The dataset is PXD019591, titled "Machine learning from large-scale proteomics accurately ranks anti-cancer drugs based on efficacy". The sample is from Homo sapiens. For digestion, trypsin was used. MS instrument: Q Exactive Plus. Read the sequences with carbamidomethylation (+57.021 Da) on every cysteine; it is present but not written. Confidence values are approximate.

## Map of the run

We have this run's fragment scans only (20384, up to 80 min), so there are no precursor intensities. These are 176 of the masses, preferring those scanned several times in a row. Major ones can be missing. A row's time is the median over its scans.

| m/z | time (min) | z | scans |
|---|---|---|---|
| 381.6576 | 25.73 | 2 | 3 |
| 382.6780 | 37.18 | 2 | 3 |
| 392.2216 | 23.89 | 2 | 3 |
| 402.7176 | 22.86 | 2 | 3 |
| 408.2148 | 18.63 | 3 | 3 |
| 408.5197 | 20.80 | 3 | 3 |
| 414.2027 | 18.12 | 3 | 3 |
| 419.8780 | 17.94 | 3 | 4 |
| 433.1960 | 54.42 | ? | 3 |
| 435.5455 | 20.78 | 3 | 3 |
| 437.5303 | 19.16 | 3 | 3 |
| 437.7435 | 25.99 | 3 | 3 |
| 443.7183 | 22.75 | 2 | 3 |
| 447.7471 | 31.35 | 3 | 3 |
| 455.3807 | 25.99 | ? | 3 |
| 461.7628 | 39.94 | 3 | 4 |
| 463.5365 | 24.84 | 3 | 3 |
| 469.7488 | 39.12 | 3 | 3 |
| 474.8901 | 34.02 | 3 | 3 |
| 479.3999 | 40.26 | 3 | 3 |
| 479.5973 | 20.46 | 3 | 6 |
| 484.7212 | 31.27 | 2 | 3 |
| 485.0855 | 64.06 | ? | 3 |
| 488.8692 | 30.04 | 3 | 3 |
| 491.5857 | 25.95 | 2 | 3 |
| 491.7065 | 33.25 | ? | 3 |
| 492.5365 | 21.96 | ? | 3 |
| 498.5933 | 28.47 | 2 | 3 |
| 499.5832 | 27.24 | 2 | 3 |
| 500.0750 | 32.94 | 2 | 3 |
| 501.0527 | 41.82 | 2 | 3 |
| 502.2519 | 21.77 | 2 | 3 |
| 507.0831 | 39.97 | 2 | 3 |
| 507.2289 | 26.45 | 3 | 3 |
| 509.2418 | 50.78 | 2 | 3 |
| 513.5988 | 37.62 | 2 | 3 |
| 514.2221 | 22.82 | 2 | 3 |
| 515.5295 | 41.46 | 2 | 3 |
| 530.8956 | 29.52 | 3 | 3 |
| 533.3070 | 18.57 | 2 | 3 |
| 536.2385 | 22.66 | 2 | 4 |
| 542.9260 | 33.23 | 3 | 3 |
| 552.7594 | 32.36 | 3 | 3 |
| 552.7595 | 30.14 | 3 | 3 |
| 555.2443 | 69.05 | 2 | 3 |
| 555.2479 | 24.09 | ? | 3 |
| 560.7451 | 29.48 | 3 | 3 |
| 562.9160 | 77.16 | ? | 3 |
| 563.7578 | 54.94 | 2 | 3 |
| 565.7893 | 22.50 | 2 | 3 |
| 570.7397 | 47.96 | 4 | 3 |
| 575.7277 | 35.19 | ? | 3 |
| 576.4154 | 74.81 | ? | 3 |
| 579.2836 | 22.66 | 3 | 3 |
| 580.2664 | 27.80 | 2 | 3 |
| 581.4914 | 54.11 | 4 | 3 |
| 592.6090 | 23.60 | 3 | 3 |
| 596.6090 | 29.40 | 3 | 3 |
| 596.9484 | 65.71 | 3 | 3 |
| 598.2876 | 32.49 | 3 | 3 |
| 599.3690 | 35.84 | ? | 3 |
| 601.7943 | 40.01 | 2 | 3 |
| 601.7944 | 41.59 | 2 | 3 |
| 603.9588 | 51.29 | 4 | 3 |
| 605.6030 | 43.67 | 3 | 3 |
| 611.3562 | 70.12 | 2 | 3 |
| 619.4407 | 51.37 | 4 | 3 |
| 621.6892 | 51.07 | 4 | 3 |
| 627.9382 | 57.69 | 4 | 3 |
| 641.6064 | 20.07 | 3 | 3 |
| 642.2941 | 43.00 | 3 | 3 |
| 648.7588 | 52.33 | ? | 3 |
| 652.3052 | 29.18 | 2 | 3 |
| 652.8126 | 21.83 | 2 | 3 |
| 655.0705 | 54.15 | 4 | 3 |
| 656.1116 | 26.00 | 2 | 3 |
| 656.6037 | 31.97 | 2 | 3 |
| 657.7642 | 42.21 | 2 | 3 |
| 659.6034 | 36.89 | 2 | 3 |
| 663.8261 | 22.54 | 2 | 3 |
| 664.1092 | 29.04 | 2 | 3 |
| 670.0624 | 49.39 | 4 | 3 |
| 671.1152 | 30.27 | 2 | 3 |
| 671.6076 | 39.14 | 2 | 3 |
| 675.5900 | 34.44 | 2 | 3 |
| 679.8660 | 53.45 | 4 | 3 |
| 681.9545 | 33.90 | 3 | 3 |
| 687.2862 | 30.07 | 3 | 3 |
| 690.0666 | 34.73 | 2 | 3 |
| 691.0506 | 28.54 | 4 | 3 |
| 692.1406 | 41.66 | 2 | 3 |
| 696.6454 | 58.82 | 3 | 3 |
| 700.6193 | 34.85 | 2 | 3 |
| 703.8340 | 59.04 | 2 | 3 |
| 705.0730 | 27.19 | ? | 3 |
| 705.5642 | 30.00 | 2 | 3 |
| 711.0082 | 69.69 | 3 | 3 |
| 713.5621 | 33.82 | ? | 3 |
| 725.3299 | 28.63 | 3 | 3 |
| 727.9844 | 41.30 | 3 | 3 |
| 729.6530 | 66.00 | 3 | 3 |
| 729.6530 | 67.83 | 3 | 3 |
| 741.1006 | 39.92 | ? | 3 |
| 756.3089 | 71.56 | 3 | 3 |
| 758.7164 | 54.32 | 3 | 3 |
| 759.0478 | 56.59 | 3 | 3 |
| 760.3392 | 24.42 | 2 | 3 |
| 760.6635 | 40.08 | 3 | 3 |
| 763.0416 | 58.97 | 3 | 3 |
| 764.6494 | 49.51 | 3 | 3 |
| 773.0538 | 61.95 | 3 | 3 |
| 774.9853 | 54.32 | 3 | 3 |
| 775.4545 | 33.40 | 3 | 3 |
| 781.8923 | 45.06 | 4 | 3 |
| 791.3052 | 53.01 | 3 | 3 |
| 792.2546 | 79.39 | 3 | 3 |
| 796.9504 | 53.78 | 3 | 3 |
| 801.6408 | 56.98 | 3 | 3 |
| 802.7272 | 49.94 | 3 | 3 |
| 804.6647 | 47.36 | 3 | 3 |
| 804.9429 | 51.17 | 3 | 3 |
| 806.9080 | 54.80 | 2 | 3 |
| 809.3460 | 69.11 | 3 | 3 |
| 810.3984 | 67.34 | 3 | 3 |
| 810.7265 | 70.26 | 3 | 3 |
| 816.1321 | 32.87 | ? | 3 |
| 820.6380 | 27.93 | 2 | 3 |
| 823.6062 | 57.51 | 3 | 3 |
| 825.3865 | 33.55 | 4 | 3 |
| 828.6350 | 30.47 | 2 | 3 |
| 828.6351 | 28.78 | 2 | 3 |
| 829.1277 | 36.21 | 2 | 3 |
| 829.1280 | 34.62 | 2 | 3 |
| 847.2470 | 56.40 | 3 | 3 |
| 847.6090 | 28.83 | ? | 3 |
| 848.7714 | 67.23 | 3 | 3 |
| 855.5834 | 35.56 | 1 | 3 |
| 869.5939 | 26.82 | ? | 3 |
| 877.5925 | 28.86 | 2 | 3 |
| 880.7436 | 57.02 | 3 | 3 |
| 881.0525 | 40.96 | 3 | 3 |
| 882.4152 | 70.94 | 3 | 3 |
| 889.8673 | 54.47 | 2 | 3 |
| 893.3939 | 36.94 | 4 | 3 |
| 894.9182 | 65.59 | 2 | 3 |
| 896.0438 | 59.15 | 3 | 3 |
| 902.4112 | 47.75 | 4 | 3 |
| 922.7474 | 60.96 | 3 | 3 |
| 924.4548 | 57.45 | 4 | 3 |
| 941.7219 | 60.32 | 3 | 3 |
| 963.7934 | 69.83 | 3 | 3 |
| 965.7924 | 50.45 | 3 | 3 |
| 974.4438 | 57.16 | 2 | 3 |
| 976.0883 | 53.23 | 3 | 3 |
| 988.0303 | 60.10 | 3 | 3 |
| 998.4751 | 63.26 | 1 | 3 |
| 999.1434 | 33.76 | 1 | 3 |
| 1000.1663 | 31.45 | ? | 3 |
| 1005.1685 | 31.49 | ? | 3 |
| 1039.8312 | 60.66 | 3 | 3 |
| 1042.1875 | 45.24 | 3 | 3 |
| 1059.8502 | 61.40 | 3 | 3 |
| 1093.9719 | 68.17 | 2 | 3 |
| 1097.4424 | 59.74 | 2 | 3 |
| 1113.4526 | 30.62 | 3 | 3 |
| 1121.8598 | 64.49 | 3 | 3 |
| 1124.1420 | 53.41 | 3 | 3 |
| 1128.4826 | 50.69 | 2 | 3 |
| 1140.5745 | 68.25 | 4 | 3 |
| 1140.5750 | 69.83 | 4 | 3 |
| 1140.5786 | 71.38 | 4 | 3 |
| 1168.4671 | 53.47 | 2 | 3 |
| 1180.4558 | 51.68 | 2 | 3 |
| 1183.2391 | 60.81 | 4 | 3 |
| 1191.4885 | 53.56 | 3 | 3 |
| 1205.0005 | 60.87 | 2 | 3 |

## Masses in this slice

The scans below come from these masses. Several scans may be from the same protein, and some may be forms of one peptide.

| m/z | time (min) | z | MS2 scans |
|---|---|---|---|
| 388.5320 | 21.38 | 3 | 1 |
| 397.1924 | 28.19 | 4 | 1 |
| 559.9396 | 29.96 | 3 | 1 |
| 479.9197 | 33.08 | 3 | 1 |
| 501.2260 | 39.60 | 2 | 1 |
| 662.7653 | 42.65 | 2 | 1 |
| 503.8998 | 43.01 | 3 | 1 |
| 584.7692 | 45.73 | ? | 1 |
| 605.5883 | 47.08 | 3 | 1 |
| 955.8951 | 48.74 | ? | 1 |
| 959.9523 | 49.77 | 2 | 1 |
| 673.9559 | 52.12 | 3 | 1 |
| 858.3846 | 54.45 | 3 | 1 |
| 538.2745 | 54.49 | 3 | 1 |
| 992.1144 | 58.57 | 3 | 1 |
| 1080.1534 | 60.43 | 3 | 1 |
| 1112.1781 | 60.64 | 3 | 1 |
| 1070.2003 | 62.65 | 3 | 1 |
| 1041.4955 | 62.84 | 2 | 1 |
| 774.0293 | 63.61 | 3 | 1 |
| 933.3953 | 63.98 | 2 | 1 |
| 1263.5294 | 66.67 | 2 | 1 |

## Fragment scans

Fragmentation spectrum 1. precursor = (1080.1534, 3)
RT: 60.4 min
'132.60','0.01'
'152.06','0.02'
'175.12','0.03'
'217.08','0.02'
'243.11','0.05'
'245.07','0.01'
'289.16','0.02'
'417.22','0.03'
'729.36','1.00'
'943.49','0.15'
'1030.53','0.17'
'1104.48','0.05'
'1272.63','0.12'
Top hit: TPDDFLNSVDEMDTGDTINQSTLPSQQNR [good]
Explained peaks:
175.12 → y1
289.16 → y2
417.22 → y3
729.36 → y6
943.49 → y8
1030.53 → y9
1272.63 → y11
1104.48 → b10
217.08 → int. DT
243.11 → int. NQ
245.07 → int. DE

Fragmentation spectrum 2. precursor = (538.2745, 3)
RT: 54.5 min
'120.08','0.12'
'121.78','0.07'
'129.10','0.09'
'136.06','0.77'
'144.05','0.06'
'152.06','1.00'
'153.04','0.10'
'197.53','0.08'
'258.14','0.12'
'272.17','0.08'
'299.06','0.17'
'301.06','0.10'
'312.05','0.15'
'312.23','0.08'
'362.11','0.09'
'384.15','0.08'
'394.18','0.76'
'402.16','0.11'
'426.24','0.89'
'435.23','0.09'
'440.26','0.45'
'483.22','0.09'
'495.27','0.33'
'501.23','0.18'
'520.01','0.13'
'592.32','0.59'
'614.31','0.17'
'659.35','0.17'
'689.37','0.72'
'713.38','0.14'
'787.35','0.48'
Top hit: AGDSAVLVLPPS[Phospho]PGPR [firm]
Explained peaks:
272.17 → y2
426.24 → y4
787.35 → y7
394.18 → y7²⁺
402.16 → b5
501.23 → b6
614.31 → b7
713.38 → b8
495.27 → y5-H3PO4
592.32 → y6-H3PO4
689.37 → y7-H3PO4
384.15 → b5-H2O
483.22 → b6-H2O
258.14 → int. SAV
312.23 → int. VLV
362.11 → int. PPS[Phospho]

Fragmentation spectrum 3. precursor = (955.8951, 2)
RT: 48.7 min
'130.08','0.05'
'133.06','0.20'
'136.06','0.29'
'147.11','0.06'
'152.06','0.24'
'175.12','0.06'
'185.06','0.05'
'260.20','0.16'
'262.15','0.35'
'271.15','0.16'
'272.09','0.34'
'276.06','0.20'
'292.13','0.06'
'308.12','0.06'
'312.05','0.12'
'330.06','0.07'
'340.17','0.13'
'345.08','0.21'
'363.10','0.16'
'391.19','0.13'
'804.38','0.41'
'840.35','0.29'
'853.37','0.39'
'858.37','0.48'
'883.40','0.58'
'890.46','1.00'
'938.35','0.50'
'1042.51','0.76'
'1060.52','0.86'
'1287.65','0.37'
Top hit: DCSYGAVTS[Phospho]PTSTLESR [good] or DCSYGAVT[Phospho]SPTSTLESR [speculative]
Explained peaks (best match):
175.12 → y1
262.15 → y2
391.19 → y3
890.46 → y8
276.06 → b2
363.10 → b3
1060.52 → y10-H3PO4
1287.65 → y13-H3PO4
345.08 → b3-H2O
292.13 → int. YGA
308.12 → int. SYG

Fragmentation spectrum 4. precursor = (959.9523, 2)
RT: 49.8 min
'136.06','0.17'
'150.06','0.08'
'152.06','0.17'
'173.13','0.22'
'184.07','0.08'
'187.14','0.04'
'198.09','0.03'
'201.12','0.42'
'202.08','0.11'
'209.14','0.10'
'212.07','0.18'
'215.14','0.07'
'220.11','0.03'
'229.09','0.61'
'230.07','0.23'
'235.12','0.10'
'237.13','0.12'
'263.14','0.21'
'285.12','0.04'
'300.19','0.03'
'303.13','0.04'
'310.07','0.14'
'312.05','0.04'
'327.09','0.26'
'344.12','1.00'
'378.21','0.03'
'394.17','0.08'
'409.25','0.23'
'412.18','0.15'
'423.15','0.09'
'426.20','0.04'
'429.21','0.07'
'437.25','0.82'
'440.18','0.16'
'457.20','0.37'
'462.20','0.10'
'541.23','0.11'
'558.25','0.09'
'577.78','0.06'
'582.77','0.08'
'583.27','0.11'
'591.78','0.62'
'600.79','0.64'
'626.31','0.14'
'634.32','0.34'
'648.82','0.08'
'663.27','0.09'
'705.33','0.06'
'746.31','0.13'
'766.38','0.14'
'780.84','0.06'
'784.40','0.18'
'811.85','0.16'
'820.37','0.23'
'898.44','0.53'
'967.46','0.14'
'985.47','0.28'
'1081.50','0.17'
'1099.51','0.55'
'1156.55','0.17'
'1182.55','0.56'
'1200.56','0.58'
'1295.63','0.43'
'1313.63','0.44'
Top hit: unknown

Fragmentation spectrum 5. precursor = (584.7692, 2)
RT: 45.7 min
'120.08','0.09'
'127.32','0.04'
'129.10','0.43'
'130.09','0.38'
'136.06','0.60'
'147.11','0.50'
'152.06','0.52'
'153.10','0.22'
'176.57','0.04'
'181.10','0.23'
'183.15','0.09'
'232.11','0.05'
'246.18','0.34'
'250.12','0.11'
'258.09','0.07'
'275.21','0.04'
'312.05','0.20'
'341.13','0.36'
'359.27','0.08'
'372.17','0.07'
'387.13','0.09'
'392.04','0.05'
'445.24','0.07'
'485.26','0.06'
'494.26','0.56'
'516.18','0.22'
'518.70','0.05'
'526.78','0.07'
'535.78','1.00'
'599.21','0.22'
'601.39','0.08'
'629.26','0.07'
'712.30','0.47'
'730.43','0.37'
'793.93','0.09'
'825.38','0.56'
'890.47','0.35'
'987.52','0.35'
Top hit: T[Phospho]PCEEILVK [firm]
Explained peaks:
147.11 → y1
246.18 → y2
359.27 → y3
601.39 → y5
730.43 → y6
890.47 → y7
987.52 → y8
494.26 → y8²⁺
129.10 → y1-H2O
130.09 → y1-NH3
485.26 → y8-H2O²⁺
181.10 → b2-H3PO4
341.13 → b3-H3PO4
599.21 → b5-H3PO4
712.30 → b6-H3PO4
825.38 → b7-H3PO4
535.78 → parent-H3PO4²⁺
258.09 → int. PC
372.17 → int. EEI
387.13 → int. PCE
516.18 → int. PCEE
629.26 → int. PCEEI

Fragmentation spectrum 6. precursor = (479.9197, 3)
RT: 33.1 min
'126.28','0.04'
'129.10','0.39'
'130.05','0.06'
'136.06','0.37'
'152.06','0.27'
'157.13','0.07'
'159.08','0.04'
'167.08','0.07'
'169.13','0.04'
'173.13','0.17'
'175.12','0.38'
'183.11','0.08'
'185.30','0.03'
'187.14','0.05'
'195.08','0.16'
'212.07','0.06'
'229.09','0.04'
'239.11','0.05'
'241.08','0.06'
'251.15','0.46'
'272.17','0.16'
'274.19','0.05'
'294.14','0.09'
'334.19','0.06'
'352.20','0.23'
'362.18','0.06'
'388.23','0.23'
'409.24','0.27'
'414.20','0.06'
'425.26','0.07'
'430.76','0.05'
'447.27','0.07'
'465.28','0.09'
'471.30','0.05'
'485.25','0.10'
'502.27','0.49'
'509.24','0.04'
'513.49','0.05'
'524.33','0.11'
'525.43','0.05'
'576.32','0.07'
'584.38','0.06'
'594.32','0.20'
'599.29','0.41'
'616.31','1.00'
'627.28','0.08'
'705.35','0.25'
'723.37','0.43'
Top hit: LHTLEEVNNNVR [firm]
Explained peaks:
175.12 → y1
274.19 → y2
388.23 → y3
502.27 → y4
616.31 → y5
251.15 → b2
352.20 → b3
465.28 → b4
594.32 → b5
723.37 → b6
362.18 → b6²⁺
485.25 → y4-NH3
599.29 → y5-NH3
414.20 → y7-NH3²⁺
334.19 → b3-H2O
447.27 → b4-H2O
576.32 → b5-H2O
705.35 → b6-H2O
229.09 → int. NN
239.11 → int. HT

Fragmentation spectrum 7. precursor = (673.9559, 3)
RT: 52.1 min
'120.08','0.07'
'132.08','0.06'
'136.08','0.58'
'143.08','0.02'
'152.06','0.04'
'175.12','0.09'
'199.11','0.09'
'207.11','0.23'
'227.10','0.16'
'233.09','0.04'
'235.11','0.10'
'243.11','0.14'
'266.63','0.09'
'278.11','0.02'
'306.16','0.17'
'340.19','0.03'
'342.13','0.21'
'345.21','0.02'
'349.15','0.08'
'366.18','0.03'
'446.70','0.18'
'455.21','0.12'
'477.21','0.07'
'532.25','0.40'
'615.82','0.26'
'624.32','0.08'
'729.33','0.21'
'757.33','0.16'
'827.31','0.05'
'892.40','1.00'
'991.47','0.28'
Top hit: AYNQPEDLVYS[Phospho]QPEMR [firm]
Explained peaks:
175.12 → y1
306.16 → y2
532.25 → y4
266.63 → y4²⁺
827.31 → y6
235.11 → b2
349.15 → b3
477.21 → b4
729.33 → y6-H3PO4
892.40 → y7-H3PO4
446.70 → y7-H3PO4²⁺
991.47 → y8-H3PO4
207.11 → a2
199.11 → int. PE-CO
227.10 → int. PE
243.11 → int. NQ
278.11 → int. YN
342.13 → int. PED
455.21 → int. PEDL
136.08 → Y immonium

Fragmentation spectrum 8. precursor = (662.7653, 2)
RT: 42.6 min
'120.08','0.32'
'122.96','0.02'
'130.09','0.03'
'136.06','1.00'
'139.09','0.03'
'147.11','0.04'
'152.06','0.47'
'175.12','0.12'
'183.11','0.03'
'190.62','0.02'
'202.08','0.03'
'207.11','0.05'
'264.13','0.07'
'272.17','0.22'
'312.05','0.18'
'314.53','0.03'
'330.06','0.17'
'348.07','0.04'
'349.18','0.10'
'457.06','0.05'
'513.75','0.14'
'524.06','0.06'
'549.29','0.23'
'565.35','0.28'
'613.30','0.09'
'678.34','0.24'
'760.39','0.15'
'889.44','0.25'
Top hit: FSNS[Phospho]MESLSSR [tentative] or FS[Phospho]NSMESLSSR [speculative]
Explained peaks (best match):
175.12 → y1
349.18 → y3
549.29 → y5
678.34 → y6
207.11 → a2
120.08 → F immonium

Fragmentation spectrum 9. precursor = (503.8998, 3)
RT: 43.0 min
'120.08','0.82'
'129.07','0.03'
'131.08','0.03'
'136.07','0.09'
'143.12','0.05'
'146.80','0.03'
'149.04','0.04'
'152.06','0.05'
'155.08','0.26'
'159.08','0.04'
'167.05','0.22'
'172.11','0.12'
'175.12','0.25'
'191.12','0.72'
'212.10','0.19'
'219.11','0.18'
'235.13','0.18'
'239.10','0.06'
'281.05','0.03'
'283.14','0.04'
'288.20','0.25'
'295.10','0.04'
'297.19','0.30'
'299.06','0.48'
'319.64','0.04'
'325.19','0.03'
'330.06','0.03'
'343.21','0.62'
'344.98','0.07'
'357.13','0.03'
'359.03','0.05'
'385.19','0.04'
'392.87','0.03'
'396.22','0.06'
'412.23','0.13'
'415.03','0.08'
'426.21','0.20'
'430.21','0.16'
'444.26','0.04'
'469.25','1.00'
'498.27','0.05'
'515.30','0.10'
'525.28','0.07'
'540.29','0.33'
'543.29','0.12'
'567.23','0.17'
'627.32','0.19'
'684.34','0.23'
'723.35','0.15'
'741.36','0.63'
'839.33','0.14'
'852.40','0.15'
Top hit: AFGPGLQGGSAGS[Phospho]PAR [firm]
Explained peaks:
175.12 → y1
343.21 → y3
172.11 → y3²⁺
567.23 → y5
319.64 → y6²⁺
839.33 → y9
219.11 → b2
430.21 → b5
543.29 → b6
412.23 → y4-H3PO4
469.25 → y5-H3PO4
235.13 → y5-H3PO4²⁺
540.29 → y6-H3PO4
627.32 → y7-H3PO4
684.34 → y8-H3PO4
741.36 → y9-H3PO4
525.28 → b6-H2O
191.12 → a2
129.07 → int. AG
131.08 → int. SA-CO
155.08 → int. GP
159.08 → int. SA
212.10 → int. GPG
325.19 → int. GPGL
396.22 → int. PGLQ
120.08 → F immonium

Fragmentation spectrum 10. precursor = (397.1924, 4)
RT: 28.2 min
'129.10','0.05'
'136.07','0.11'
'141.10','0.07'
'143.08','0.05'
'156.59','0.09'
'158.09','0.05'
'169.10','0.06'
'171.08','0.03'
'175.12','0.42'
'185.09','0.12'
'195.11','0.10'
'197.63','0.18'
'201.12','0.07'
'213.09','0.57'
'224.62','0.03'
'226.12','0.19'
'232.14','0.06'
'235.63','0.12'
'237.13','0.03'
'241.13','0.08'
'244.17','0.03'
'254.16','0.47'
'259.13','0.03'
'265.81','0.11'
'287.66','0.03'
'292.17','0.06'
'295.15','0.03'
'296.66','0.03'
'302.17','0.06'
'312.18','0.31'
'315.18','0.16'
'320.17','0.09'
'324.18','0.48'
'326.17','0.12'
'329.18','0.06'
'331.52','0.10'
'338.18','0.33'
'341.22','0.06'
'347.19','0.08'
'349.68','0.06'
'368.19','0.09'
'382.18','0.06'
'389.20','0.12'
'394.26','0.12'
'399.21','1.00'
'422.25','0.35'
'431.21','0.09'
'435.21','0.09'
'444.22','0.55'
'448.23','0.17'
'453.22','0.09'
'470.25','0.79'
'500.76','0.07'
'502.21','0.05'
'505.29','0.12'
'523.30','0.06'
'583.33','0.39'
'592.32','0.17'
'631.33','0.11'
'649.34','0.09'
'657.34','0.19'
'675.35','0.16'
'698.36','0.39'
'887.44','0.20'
Top hit: PRPATS[Phospho]TPDLASHR [fair] or PRPATST[Phospho]PDLASHR [speculative]
Explained peaks (best match):
175.12 → y1
312.18 → y2
156.59 → y2²⁺
399.21 → y3
470.25 → y4
235.63 → y4²⁺
583.33 → y5
292.17 → y5²⁺
195.11 → y5³⁺
698.36 → y6
349.68 → y6²⁺
265.81 → y7³⁺
254.16 → b2
422.25 → b4
523.30 → b5
502.21 → b9²⁺
158.09 → y1-NH3
295.15 → y2-NH3
382.18 → y3-NH3
453.22 → y4-NH3
389.20 → y7-H2O²⁺
237.13 → b2-NH3
505.29 → b5-H2O
592.32 → b6-H3PO4
296.66 → b6-H3PO4²⁺
347.19 → b7-H3PO4²⁺
394.26 → a4
141.10 → int. PA-CO
169.10 → int. PA
185.09 → int. PD-CO
213.09 → int. PD
326.17 → int. PDL

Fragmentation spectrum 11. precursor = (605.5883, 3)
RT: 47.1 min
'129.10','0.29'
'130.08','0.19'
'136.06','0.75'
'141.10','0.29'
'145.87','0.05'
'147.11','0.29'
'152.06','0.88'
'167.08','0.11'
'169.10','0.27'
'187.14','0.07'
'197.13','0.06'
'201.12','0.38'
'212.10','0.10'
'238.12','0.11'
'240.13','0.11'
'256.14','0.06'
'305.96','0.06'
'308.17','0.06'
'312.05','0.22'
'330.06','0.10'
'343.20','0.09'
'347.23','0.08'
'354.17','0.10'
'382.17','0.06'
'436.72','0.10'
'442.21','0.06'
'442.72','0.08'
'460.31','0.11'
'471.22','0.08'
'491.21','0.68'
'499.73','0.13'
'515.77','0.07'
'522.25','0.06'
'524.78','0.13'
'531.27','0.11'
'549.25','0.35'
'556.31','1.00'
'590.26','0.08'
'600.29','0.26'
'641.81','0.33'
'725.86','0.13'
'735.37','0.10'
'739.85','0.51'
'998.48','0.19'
Top hit: APS[Phospho]VANVGS[Phospho]HCDLSLK [firm]
Explained peaks:
147.11 → y1
347.23 → y3
460.31 → y4
735.37 → y6
436.72 → y7²⁺
169.10 → b2
129.10 → y1-H2O
130.08 → y1-NH3
998.48 → y9-H3PO4
499.73 → y9-H3PO4²⁺
641.81 → y12-H3PO4²⁺
238.12 → b3-H3PO4
141.10 → a2

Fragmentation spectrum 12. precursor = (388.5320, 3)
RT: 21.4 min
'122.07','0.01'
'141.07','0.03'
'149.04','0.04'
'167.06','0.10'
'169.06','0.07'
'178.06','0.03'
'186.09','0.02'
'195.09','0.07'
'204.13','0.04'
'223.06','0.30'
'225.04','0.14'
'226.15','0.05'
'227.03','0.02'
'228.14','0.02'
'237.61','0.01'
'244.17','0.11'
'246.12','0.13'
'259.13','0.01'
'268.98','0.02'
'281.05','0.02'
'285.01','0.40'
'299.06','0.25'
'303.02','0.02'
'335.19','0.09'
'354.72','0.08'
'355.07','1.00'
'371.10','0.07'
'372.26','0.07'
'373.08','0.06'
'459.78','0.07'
Top hit: QGQTS[Phospho]PIKPK [fair] or QGQT[Phospho]SPIKPK [speculative]
Explained peaks (best match):
244.17 → y2
372.26 → y3
186.09 → b2
226.15 → y2-H2O
169.06 → b2-NH3

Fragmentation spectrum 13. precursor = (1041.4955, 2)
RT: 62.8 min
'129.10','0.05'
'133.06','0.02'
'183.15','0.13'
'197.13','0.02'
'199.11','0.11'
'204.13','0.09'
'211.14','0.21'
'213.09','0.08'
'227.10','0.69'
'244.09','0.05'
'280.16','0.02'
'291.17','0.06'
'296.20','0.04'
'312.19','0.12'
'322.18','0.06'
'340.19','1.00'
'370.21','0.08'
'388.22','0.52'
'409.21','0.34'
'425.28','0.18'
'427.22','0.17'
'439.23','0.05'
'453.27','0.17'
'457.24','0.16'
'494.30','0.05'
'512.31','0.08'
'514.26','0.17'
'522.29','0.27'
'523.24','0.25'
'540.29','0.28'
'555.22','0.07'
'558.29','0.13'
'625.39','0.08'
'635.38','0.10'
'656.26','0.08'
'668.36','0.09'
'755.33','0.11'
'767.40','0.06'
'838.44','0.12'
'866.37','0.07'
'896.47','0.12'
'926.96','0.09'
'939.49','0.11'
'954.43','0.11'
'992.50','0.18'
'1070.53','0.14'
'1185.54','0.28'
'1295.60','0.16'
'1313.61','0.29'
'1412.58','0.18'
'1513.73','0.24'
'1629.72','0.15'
Top hit: IPEISIQDMTAQVTS[Phospho]PSGK [firm]
Explained peaks:
204.13 → y2
291.17 → y3
388.22 → y4
555.22 → y5
656.26 → y6
755.33 → y7
954.43 → y9
1629.72 → y15
211.14 → b2
340.19 → b3
453.27 → b4
896.47 → b8
129.10 → y1-H2O
370.21 → y4-H2O
457.24 → y5-H3PO4
558.29 → y6-H3PO4
866.37 → y8-NH3
1412.58 → y13-NH3
322.18 → b3-H2O
522.29 → b5-H2O
635.38 → b6-H2O
183.15 → a2
312.19 → a3
425.28 → a4
992.50 → parent-H3PO4²⁺
199.11 → int. PE-CO
227.10 → int. PE
244.09 → int. QD
427.22 → int. PEIS
668.36 → int. PEISIQ

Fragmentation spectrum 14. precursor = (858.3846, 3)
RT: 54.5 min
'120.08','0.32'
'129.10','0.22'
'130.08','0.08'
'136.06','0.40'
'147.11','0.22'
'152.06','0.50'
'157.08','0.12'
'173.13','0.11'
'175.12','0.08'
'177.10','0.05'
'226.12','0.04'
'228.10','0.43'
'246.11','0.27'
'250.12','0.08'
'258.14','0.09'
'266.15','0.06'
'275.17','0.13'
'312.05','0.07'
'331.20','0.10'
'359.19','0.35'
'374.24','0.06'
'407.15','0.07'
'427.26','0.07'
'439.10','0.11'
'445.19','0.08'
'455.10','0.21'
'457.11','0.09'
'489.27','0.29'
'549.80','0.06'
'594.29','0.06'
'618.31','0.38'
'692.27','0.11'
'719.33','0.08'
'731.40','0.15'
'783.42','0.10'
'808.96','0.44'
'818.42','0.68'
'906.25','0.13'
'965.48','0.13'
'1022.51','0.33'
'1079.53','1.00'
Top hit: SSALVS[Phospho]SHSDNESLGGFSIEDVQK [speculative] or SSALVSSHSDNES[Phospho]LGGFSIEDVQK [speculative] or SSALVSS[Phospho]HSDNESLGGFSIEDVQK [speculative] or SSALVSSHS[Phospho]DNESLGGFSIEDVQK [speculative]
Explained peaks (best match):
147.11 → y1
275.17 → y2
374.24 → y3
489.27 → y4
618.31 → y5
731.40 → y6
818.42 → y7
965.48 → y8
1022.51 → y9
1079.53 → y10
246.11 → b3
359.19 → b4
129.10 → y1-H2O
130.08 → y1-NH3
258.14 → y2-NH3
228.10 → b3-H2O
331.20 → a4
445.19 → int. SIED
120.08 → F immonium

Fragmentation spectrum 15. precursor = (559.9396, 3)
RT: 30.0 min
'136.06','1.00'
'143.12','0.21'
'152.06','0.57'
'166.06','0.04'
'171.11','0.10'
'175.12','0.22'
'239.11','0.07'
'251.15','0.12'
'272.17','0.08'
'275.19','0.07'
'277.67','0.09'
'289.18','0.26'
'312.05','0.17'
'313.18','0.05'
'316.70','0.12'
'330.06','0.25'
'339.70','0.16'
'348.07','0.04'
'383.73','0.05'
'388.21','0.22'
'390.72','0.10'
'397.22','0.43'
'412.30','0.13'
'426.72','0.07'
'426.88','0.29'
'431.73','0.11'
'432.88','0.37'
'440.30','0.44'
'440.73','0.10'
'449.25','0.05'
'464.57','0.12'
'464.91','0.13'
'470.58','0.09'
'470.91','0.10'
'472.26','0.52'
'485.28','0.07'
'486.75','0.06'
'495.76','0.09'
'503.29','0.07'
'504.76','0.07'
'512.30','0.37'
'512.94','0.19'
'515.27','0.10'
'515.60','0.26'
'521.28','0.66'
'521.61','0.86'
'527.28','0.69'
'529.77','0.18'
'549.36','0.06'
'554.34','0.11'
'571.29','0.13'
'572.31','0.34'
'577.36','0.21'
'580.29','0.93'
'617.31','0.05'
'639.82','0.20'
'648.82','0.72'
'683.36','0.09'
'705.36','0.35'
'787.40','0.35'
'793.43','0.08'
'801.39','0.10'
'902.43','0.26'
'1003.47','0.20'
Top hit: RGILHTDSQS[Phospho]QSLR [fair] or RGILHTDSQSQS[Phospho]LR [speculative]
Explained peaks (best match):
175.12 → y1
503.29 → y4
440.30 → b4
577.36 → b5
289.18 → b5²⁺
339.70 → b6²⁺
793.43 → b7
397.22 → b7²⁺
440.73 → b8²⁺
504.76 → b9²⁺
485.28 → y4-H2O
572.31 → y5-H3PO4
787.40 → y7-H3PO4
902.43 → y8-H3PO4
1003.47 → y9-H3PO4
388.21 → b7-H2O²⁺
431.73 → b8-H2O²⁺
495.76 → b9-H2O²⁺
412.30 → a4
549.36 → a5
527.28 → parent-H3PO4³⁺

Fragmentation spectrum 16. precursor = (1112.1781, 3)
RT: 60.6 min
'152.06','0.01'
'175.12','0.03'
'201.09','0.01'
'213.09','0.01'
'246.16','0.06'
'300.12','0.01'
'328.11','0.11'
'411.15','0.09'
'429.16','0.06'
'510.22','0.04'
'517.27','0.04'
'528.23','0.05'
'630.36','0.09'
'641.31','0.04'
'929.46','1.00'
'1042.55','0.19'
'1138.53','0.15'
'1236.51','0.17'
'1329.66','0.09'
Top hit: S[Phospho]PGKAEAESDALPDDTVIESEALPSDIAAEAR [fair] or SPGKAEAES[Phospho]DALPDDTVIESEALPSDIAAEAR [speculative]
Explained peaks (best match):
175.12 → y1
246.16 → y2
517.27 → y5
630.36 → y6
929.46 → y9
1042.55 → y10
1329.66 → y13
1236.51 → b12
1138.53 → b12-H3PO4
201.09 → int. AE
213.09 → int. PD
300.12 → int. PSD
328.11 → int. PDD
429.16 → int. PDDT
528.23 → int. PDDTV
641.31 → int. PDDTVI

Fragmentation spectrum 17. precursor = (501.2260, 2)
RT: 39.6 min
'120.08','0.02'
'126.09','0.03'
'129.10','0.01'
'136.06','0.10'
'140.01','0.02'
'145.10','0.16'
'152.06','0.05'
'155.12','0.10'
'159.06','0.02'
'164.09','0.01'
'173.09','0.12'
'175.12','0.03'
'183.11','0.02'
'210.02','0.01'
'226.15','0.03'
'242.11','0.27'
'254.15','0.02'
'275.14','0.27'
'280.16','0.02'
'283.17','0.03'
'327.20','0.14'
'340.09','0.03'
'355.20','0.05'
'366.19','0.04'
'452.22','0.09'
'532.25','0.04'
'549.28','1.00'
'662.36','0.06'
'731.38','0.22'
Top hit: TAS[Phospho]LPGYGR [firm]
Explained peaks:
175.12 → y1
452.22 → y4
549.28 → y5
275.14 → y5²⁺
662.36 → y6
173.09 → b2
340.09 → b3
532.25 → y5-NH3
731.38 → y7-H3PO4
366.19 → y7-H3PO4²⁺
242.11 → b3-H3PO4
355.20 → b4-H3PO4
145.10 → a2

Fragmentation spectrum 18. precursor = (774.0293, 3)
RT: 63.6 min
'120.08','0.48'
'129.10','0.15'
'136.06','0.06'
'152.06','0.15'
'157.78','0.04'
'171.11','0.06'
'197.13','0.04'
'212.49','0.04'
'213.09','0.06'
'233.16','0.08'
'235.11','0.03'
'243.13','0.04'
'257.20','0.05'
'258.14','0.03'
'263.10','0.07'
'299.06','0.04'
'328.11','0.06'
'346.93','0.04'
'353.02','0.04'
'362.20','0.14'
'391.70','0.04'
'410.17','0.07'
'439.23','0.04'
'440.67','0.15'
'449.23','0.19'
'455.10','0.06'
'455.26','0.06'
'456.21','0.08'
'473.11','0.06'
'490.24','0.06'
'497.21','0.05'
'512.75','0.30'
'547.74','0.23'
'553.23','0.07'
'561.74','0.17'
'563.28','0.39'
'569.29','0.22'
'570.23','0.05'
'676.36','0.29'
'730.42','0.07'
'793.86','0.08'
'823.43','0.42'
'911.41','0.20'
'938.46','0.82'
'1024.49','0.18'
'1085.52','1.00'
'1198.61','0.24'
Top hit: KKS[Phospho]EPDDELLFDFLNSSQK [firm]
Explained peaks:
362.20 → y3
449.23 → y4
563.28 → y5
676.36 → y6
823.43 → y7
938.46 → y8
1085.52 → y9
1198.61 → y10
257.20 → b2
129.10 → b2²⁺
553.23 → b4
440.67 → b7²⁺
561.74 → b9²⁺
258.14 → y2-NH3
455.26 → b4-H3PO4
391.70 → b7-H3PO4²⁺
911.41 → b8-H3PO4
456.21 → b8-H3PO4²⁺
1024.49 → b9-H3PO4
512.75 → b9-H3PO4²⁺
569.29 → b10-H3PO4²⁺
213.09 → int. PD
235.11 → int. FD-CO
243.13 → int. EL
263.10 → int. FD
328.11 → int. PDD
410.17 → int. FDF
120.08 → F immonium

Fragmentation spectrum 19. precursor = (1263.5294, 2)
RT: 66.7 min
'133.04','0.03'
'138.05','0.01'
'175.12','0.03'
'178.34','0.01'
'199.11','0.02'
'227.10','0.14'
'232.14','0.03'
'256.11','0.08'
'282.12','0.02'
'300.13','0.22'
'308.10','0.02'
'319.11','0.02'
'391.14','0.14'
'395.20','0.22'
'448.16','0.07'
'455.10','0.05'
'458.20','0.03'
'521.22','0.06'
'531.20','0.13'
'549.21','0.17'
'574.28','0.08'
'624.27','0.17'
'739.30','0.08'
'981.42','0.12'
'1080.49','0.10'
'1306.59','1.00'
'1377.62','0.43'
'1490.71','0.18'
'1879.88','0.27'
Top hit: T[Phospho]FCGTPEYLAPEVLEDNDYGR [fair] or TFCGT[Phospho]PEYLAPEVLEDNDYGR [speculative]
Explained peaks (best match):
175.12 → y1
232.14 → y2
395.20 → y3
624.27 → y5
739.30 → y6
981.42 → y8
1080.49 → y9
1306.59 → y11
1377.62 → y12
1490.71 → y13
1879.88 → y16
391.14 → b3-H3PO4
448.16 → b4-H3PO4
549.21 → b5-H3PO4
199.11 → int. TP
227.10 → int. PE
308.10 → int. FC
319.11 → int. CGT
574.28 → int. PEYLA
133.04 → C(cam) immonium

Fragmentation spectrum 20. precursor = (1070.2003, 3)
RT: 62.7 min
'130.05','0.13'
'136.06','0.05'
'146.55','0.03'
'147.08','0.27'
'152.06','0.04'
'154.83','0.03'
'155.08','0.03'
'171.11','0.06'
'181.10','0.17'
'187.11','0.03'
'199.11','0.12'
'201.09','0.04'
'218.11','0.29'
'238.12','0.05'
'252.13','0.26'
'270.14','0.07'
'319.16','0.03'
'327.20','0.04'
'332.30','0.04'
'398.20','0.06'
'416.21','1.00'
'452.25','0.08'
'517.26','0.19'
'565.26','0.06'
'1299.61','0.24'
Top hit: AHSS[Phospho]PASLQLGAVSPGTLTPTGVVSGPAATPTAQ [speculative] or AHSSPAS[Phospho]LQLGAVSPGTLTPTGVVSGPAATPTAQ [speculative] or AHS[Phospho]SPASLQLGAVSPGTLTPTGVVSGPAATPTAQ [speculative]
Explained peaks (best match):
147.08 → y1
218.11 → y2
319.16 → y3
416.21 → y4
517.26 → y5
565.26 → b11²⁺
1299.61 → b13
130.05 → y1-NH3
201.09 → y2-NH3
398.20 → y4-H2O
155.08 → int. PG
171.11 → int. LG
181.10 → int. TP-H2O
187.11 → int. VS
199.11 → int. TP
252.13 → int. ATP-H2O
270.14 → int. ATP

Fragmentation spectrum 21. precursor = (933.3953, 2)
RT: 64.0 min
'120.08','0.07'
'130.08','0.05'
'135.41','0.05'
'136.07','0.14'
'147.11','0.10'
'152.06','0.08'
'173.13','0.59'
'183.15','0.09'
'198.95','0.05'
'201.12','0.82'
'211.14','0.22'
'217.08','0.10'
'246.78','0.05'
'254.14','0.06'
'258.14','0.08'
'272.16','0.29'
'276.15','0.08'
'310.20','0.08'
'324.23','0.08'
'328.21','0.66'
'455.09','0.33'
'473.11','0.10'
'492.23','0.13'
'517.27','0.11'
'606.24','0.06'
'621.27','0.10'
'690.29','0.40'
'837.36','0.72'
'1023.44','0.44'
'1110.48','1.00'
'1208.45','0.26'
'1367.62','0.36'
Top hit: SLAESGLSWFS[Phospho]ESEEK [firm]
Explained peaks:
147.11 → y1
276.15 → y2
492.23 → y4
621.27 → y5
1208.45 → y9
201.12 → b2
272.16 → b3
130.08 → y1-NH3
258.14 → y2-H2O
690.29 → y6-H3PO4
837.36 → y7-H3PO4
1023.44 → y8-H3PO4
1110.48 → y9-H3PO4
1367.62 → y12-H3PO4
173.13 → a2
217.08 → int. ES
120.08 → F immonium

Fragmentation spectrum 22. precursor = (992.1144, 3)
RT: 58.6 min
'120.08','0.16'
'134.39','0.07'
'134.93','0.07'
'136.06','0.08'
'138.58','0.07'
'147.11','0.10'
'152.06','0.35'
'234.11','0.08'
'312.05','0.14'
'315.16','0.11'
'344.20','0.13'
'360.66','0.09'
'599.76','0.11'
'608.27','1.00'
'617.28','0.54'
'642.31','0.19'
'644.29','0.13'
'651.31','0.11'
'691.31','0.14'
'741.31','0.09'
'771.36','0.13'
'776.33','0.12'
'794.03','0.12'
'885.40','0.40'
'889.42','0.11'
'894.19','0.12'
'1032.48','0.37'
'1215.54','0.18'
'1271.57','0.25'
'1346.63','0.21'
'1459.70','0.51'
Top hit: IRQEDENFNSLLQN[Deamidated]GDILNS[Phospho]STEEK [fair] or IRQEDENFNSLLQ[Deamidated]NGDILNS[Phospho]STEEK [speculative]
Explained peaks (best match):
147.11 → y1
608.27 → y10²⁺
642.31 → b5
771.36 → b6
885.40 → b7
1032.48 → b8
617.28 → b10²⁺
1346.63 → b11
1459.70 → b12
776.33 → y7-H3PO4
889.42 → y8-H3PO4
1215.54 → b10-H2O
120.08 → F immonium

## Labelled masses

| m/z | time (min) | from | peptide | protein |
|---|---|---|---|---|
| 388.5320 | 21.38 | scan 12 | QGQTS[Phospho]PIKPK (site uncertain) | TANC2 |
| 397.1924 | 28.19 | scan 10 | PRPATS[Phospho]TPDLASHR (site uncertain) | PTPN14 |
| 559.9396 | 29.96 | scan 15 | RGILHTDSQS[Phospho]QSLR (site uncertain) | PTPN14 |
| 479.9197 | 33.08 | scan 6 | LHTLEEVNNNVR | GGA3 |
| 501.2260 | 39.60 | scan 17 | TAS[Phospho]LPGYGR | ABLIM1 |
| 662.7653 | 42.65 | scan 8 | FSNS[Phospho]MESLSSR (uncertain) | PEAK1, if the peptide is right |
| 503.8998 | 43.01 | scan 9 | AFGPGLQGGSAGS[Phospho]PAR | FLNA |
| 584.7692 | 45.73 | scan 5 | T[Phospho]PCEEILVK | FLNA |
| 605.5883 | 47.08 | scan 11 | APS[Phospho]VANVGS[Phospho]HCDLSLK | FLNA |
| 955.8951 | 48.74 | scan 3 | DCSYGAVTS[Phospho]PTSTLESR (site uncertain) | TANC2 |
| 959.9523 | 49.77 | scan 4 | unassigned | - |
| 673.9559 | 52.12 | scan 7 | AYNQPEDLVYS[Phospho]QPEMR | PTPN14 |
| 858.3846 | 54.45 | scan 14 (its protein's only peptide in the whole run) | SSALVS[Phospho]SHSDNESLGGFSIEDVQK (site uncertain) | PHF6 (rests on one peptide) |
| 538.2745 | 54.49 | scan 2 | AGDSAVLVLPPS[Phospho]PGPR | PDLIM2 |
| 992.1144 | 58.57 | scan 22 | IRQEDENFNSLLQN[Deamidated]GDILNS[Phospho]STEEK (uncertain) | ERBIN |
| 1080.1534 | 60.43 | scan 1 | TPDDFLNSVDEMDTGDTINQSTLPSQQNR | YAP1 |
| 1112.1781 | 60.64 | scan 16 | S[Phospho]PGKAEAESDALPDDTVIESEALPSDIAAEAR (site uncertain) | DDX24 |
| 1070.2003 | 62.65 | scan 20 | AHSS[Phospho]PASLQLGAVSPGTLTPTGVVSGPAATPTAQ (only a guess) | YAP1, if the peptide is right |
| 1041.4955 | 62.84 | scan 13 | IPEISIQDMTAQVTS[Phospho]PSGK | FLNA |
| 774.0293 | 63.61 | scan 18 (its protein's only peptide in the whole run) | KKS[Phospho]EPDDELLFDFLNSSQK | GOLGA5 (rests on one peptide) |
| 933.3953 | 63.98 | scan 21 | SLAESGLSWFS[Phospho]ESEEK | NAV1 |
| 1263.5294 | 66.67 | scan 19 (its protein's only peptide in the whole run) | T[Phospho]FCGTPEYLAPEVLEDNDYGR (site uncertain) | AKT1 (or a close relative) (rests on one peptide) |

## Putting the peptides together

- Scans 3 and 12: 2 peptides of Protein TANC2 (TANC2, Q9HCD6). These scans cover residues 161-177 and 1973-1982 of its 1990 residues.
- Scans 5, 9, 11 and 13: 4 peptides of Filamin-A (FLNA, P21333). These scans cover residues 1072-1087, 2150-2184 and 2599-2607 of its 2647 residues.
- Scans 7, 10 and 15: 3 peptides of Tyrosine-protein phosphatase non-receptor type 14 (PTPN14, Q15678). These scans cover residues 454-467, 476-491 and 573-586 of its 1187 residues.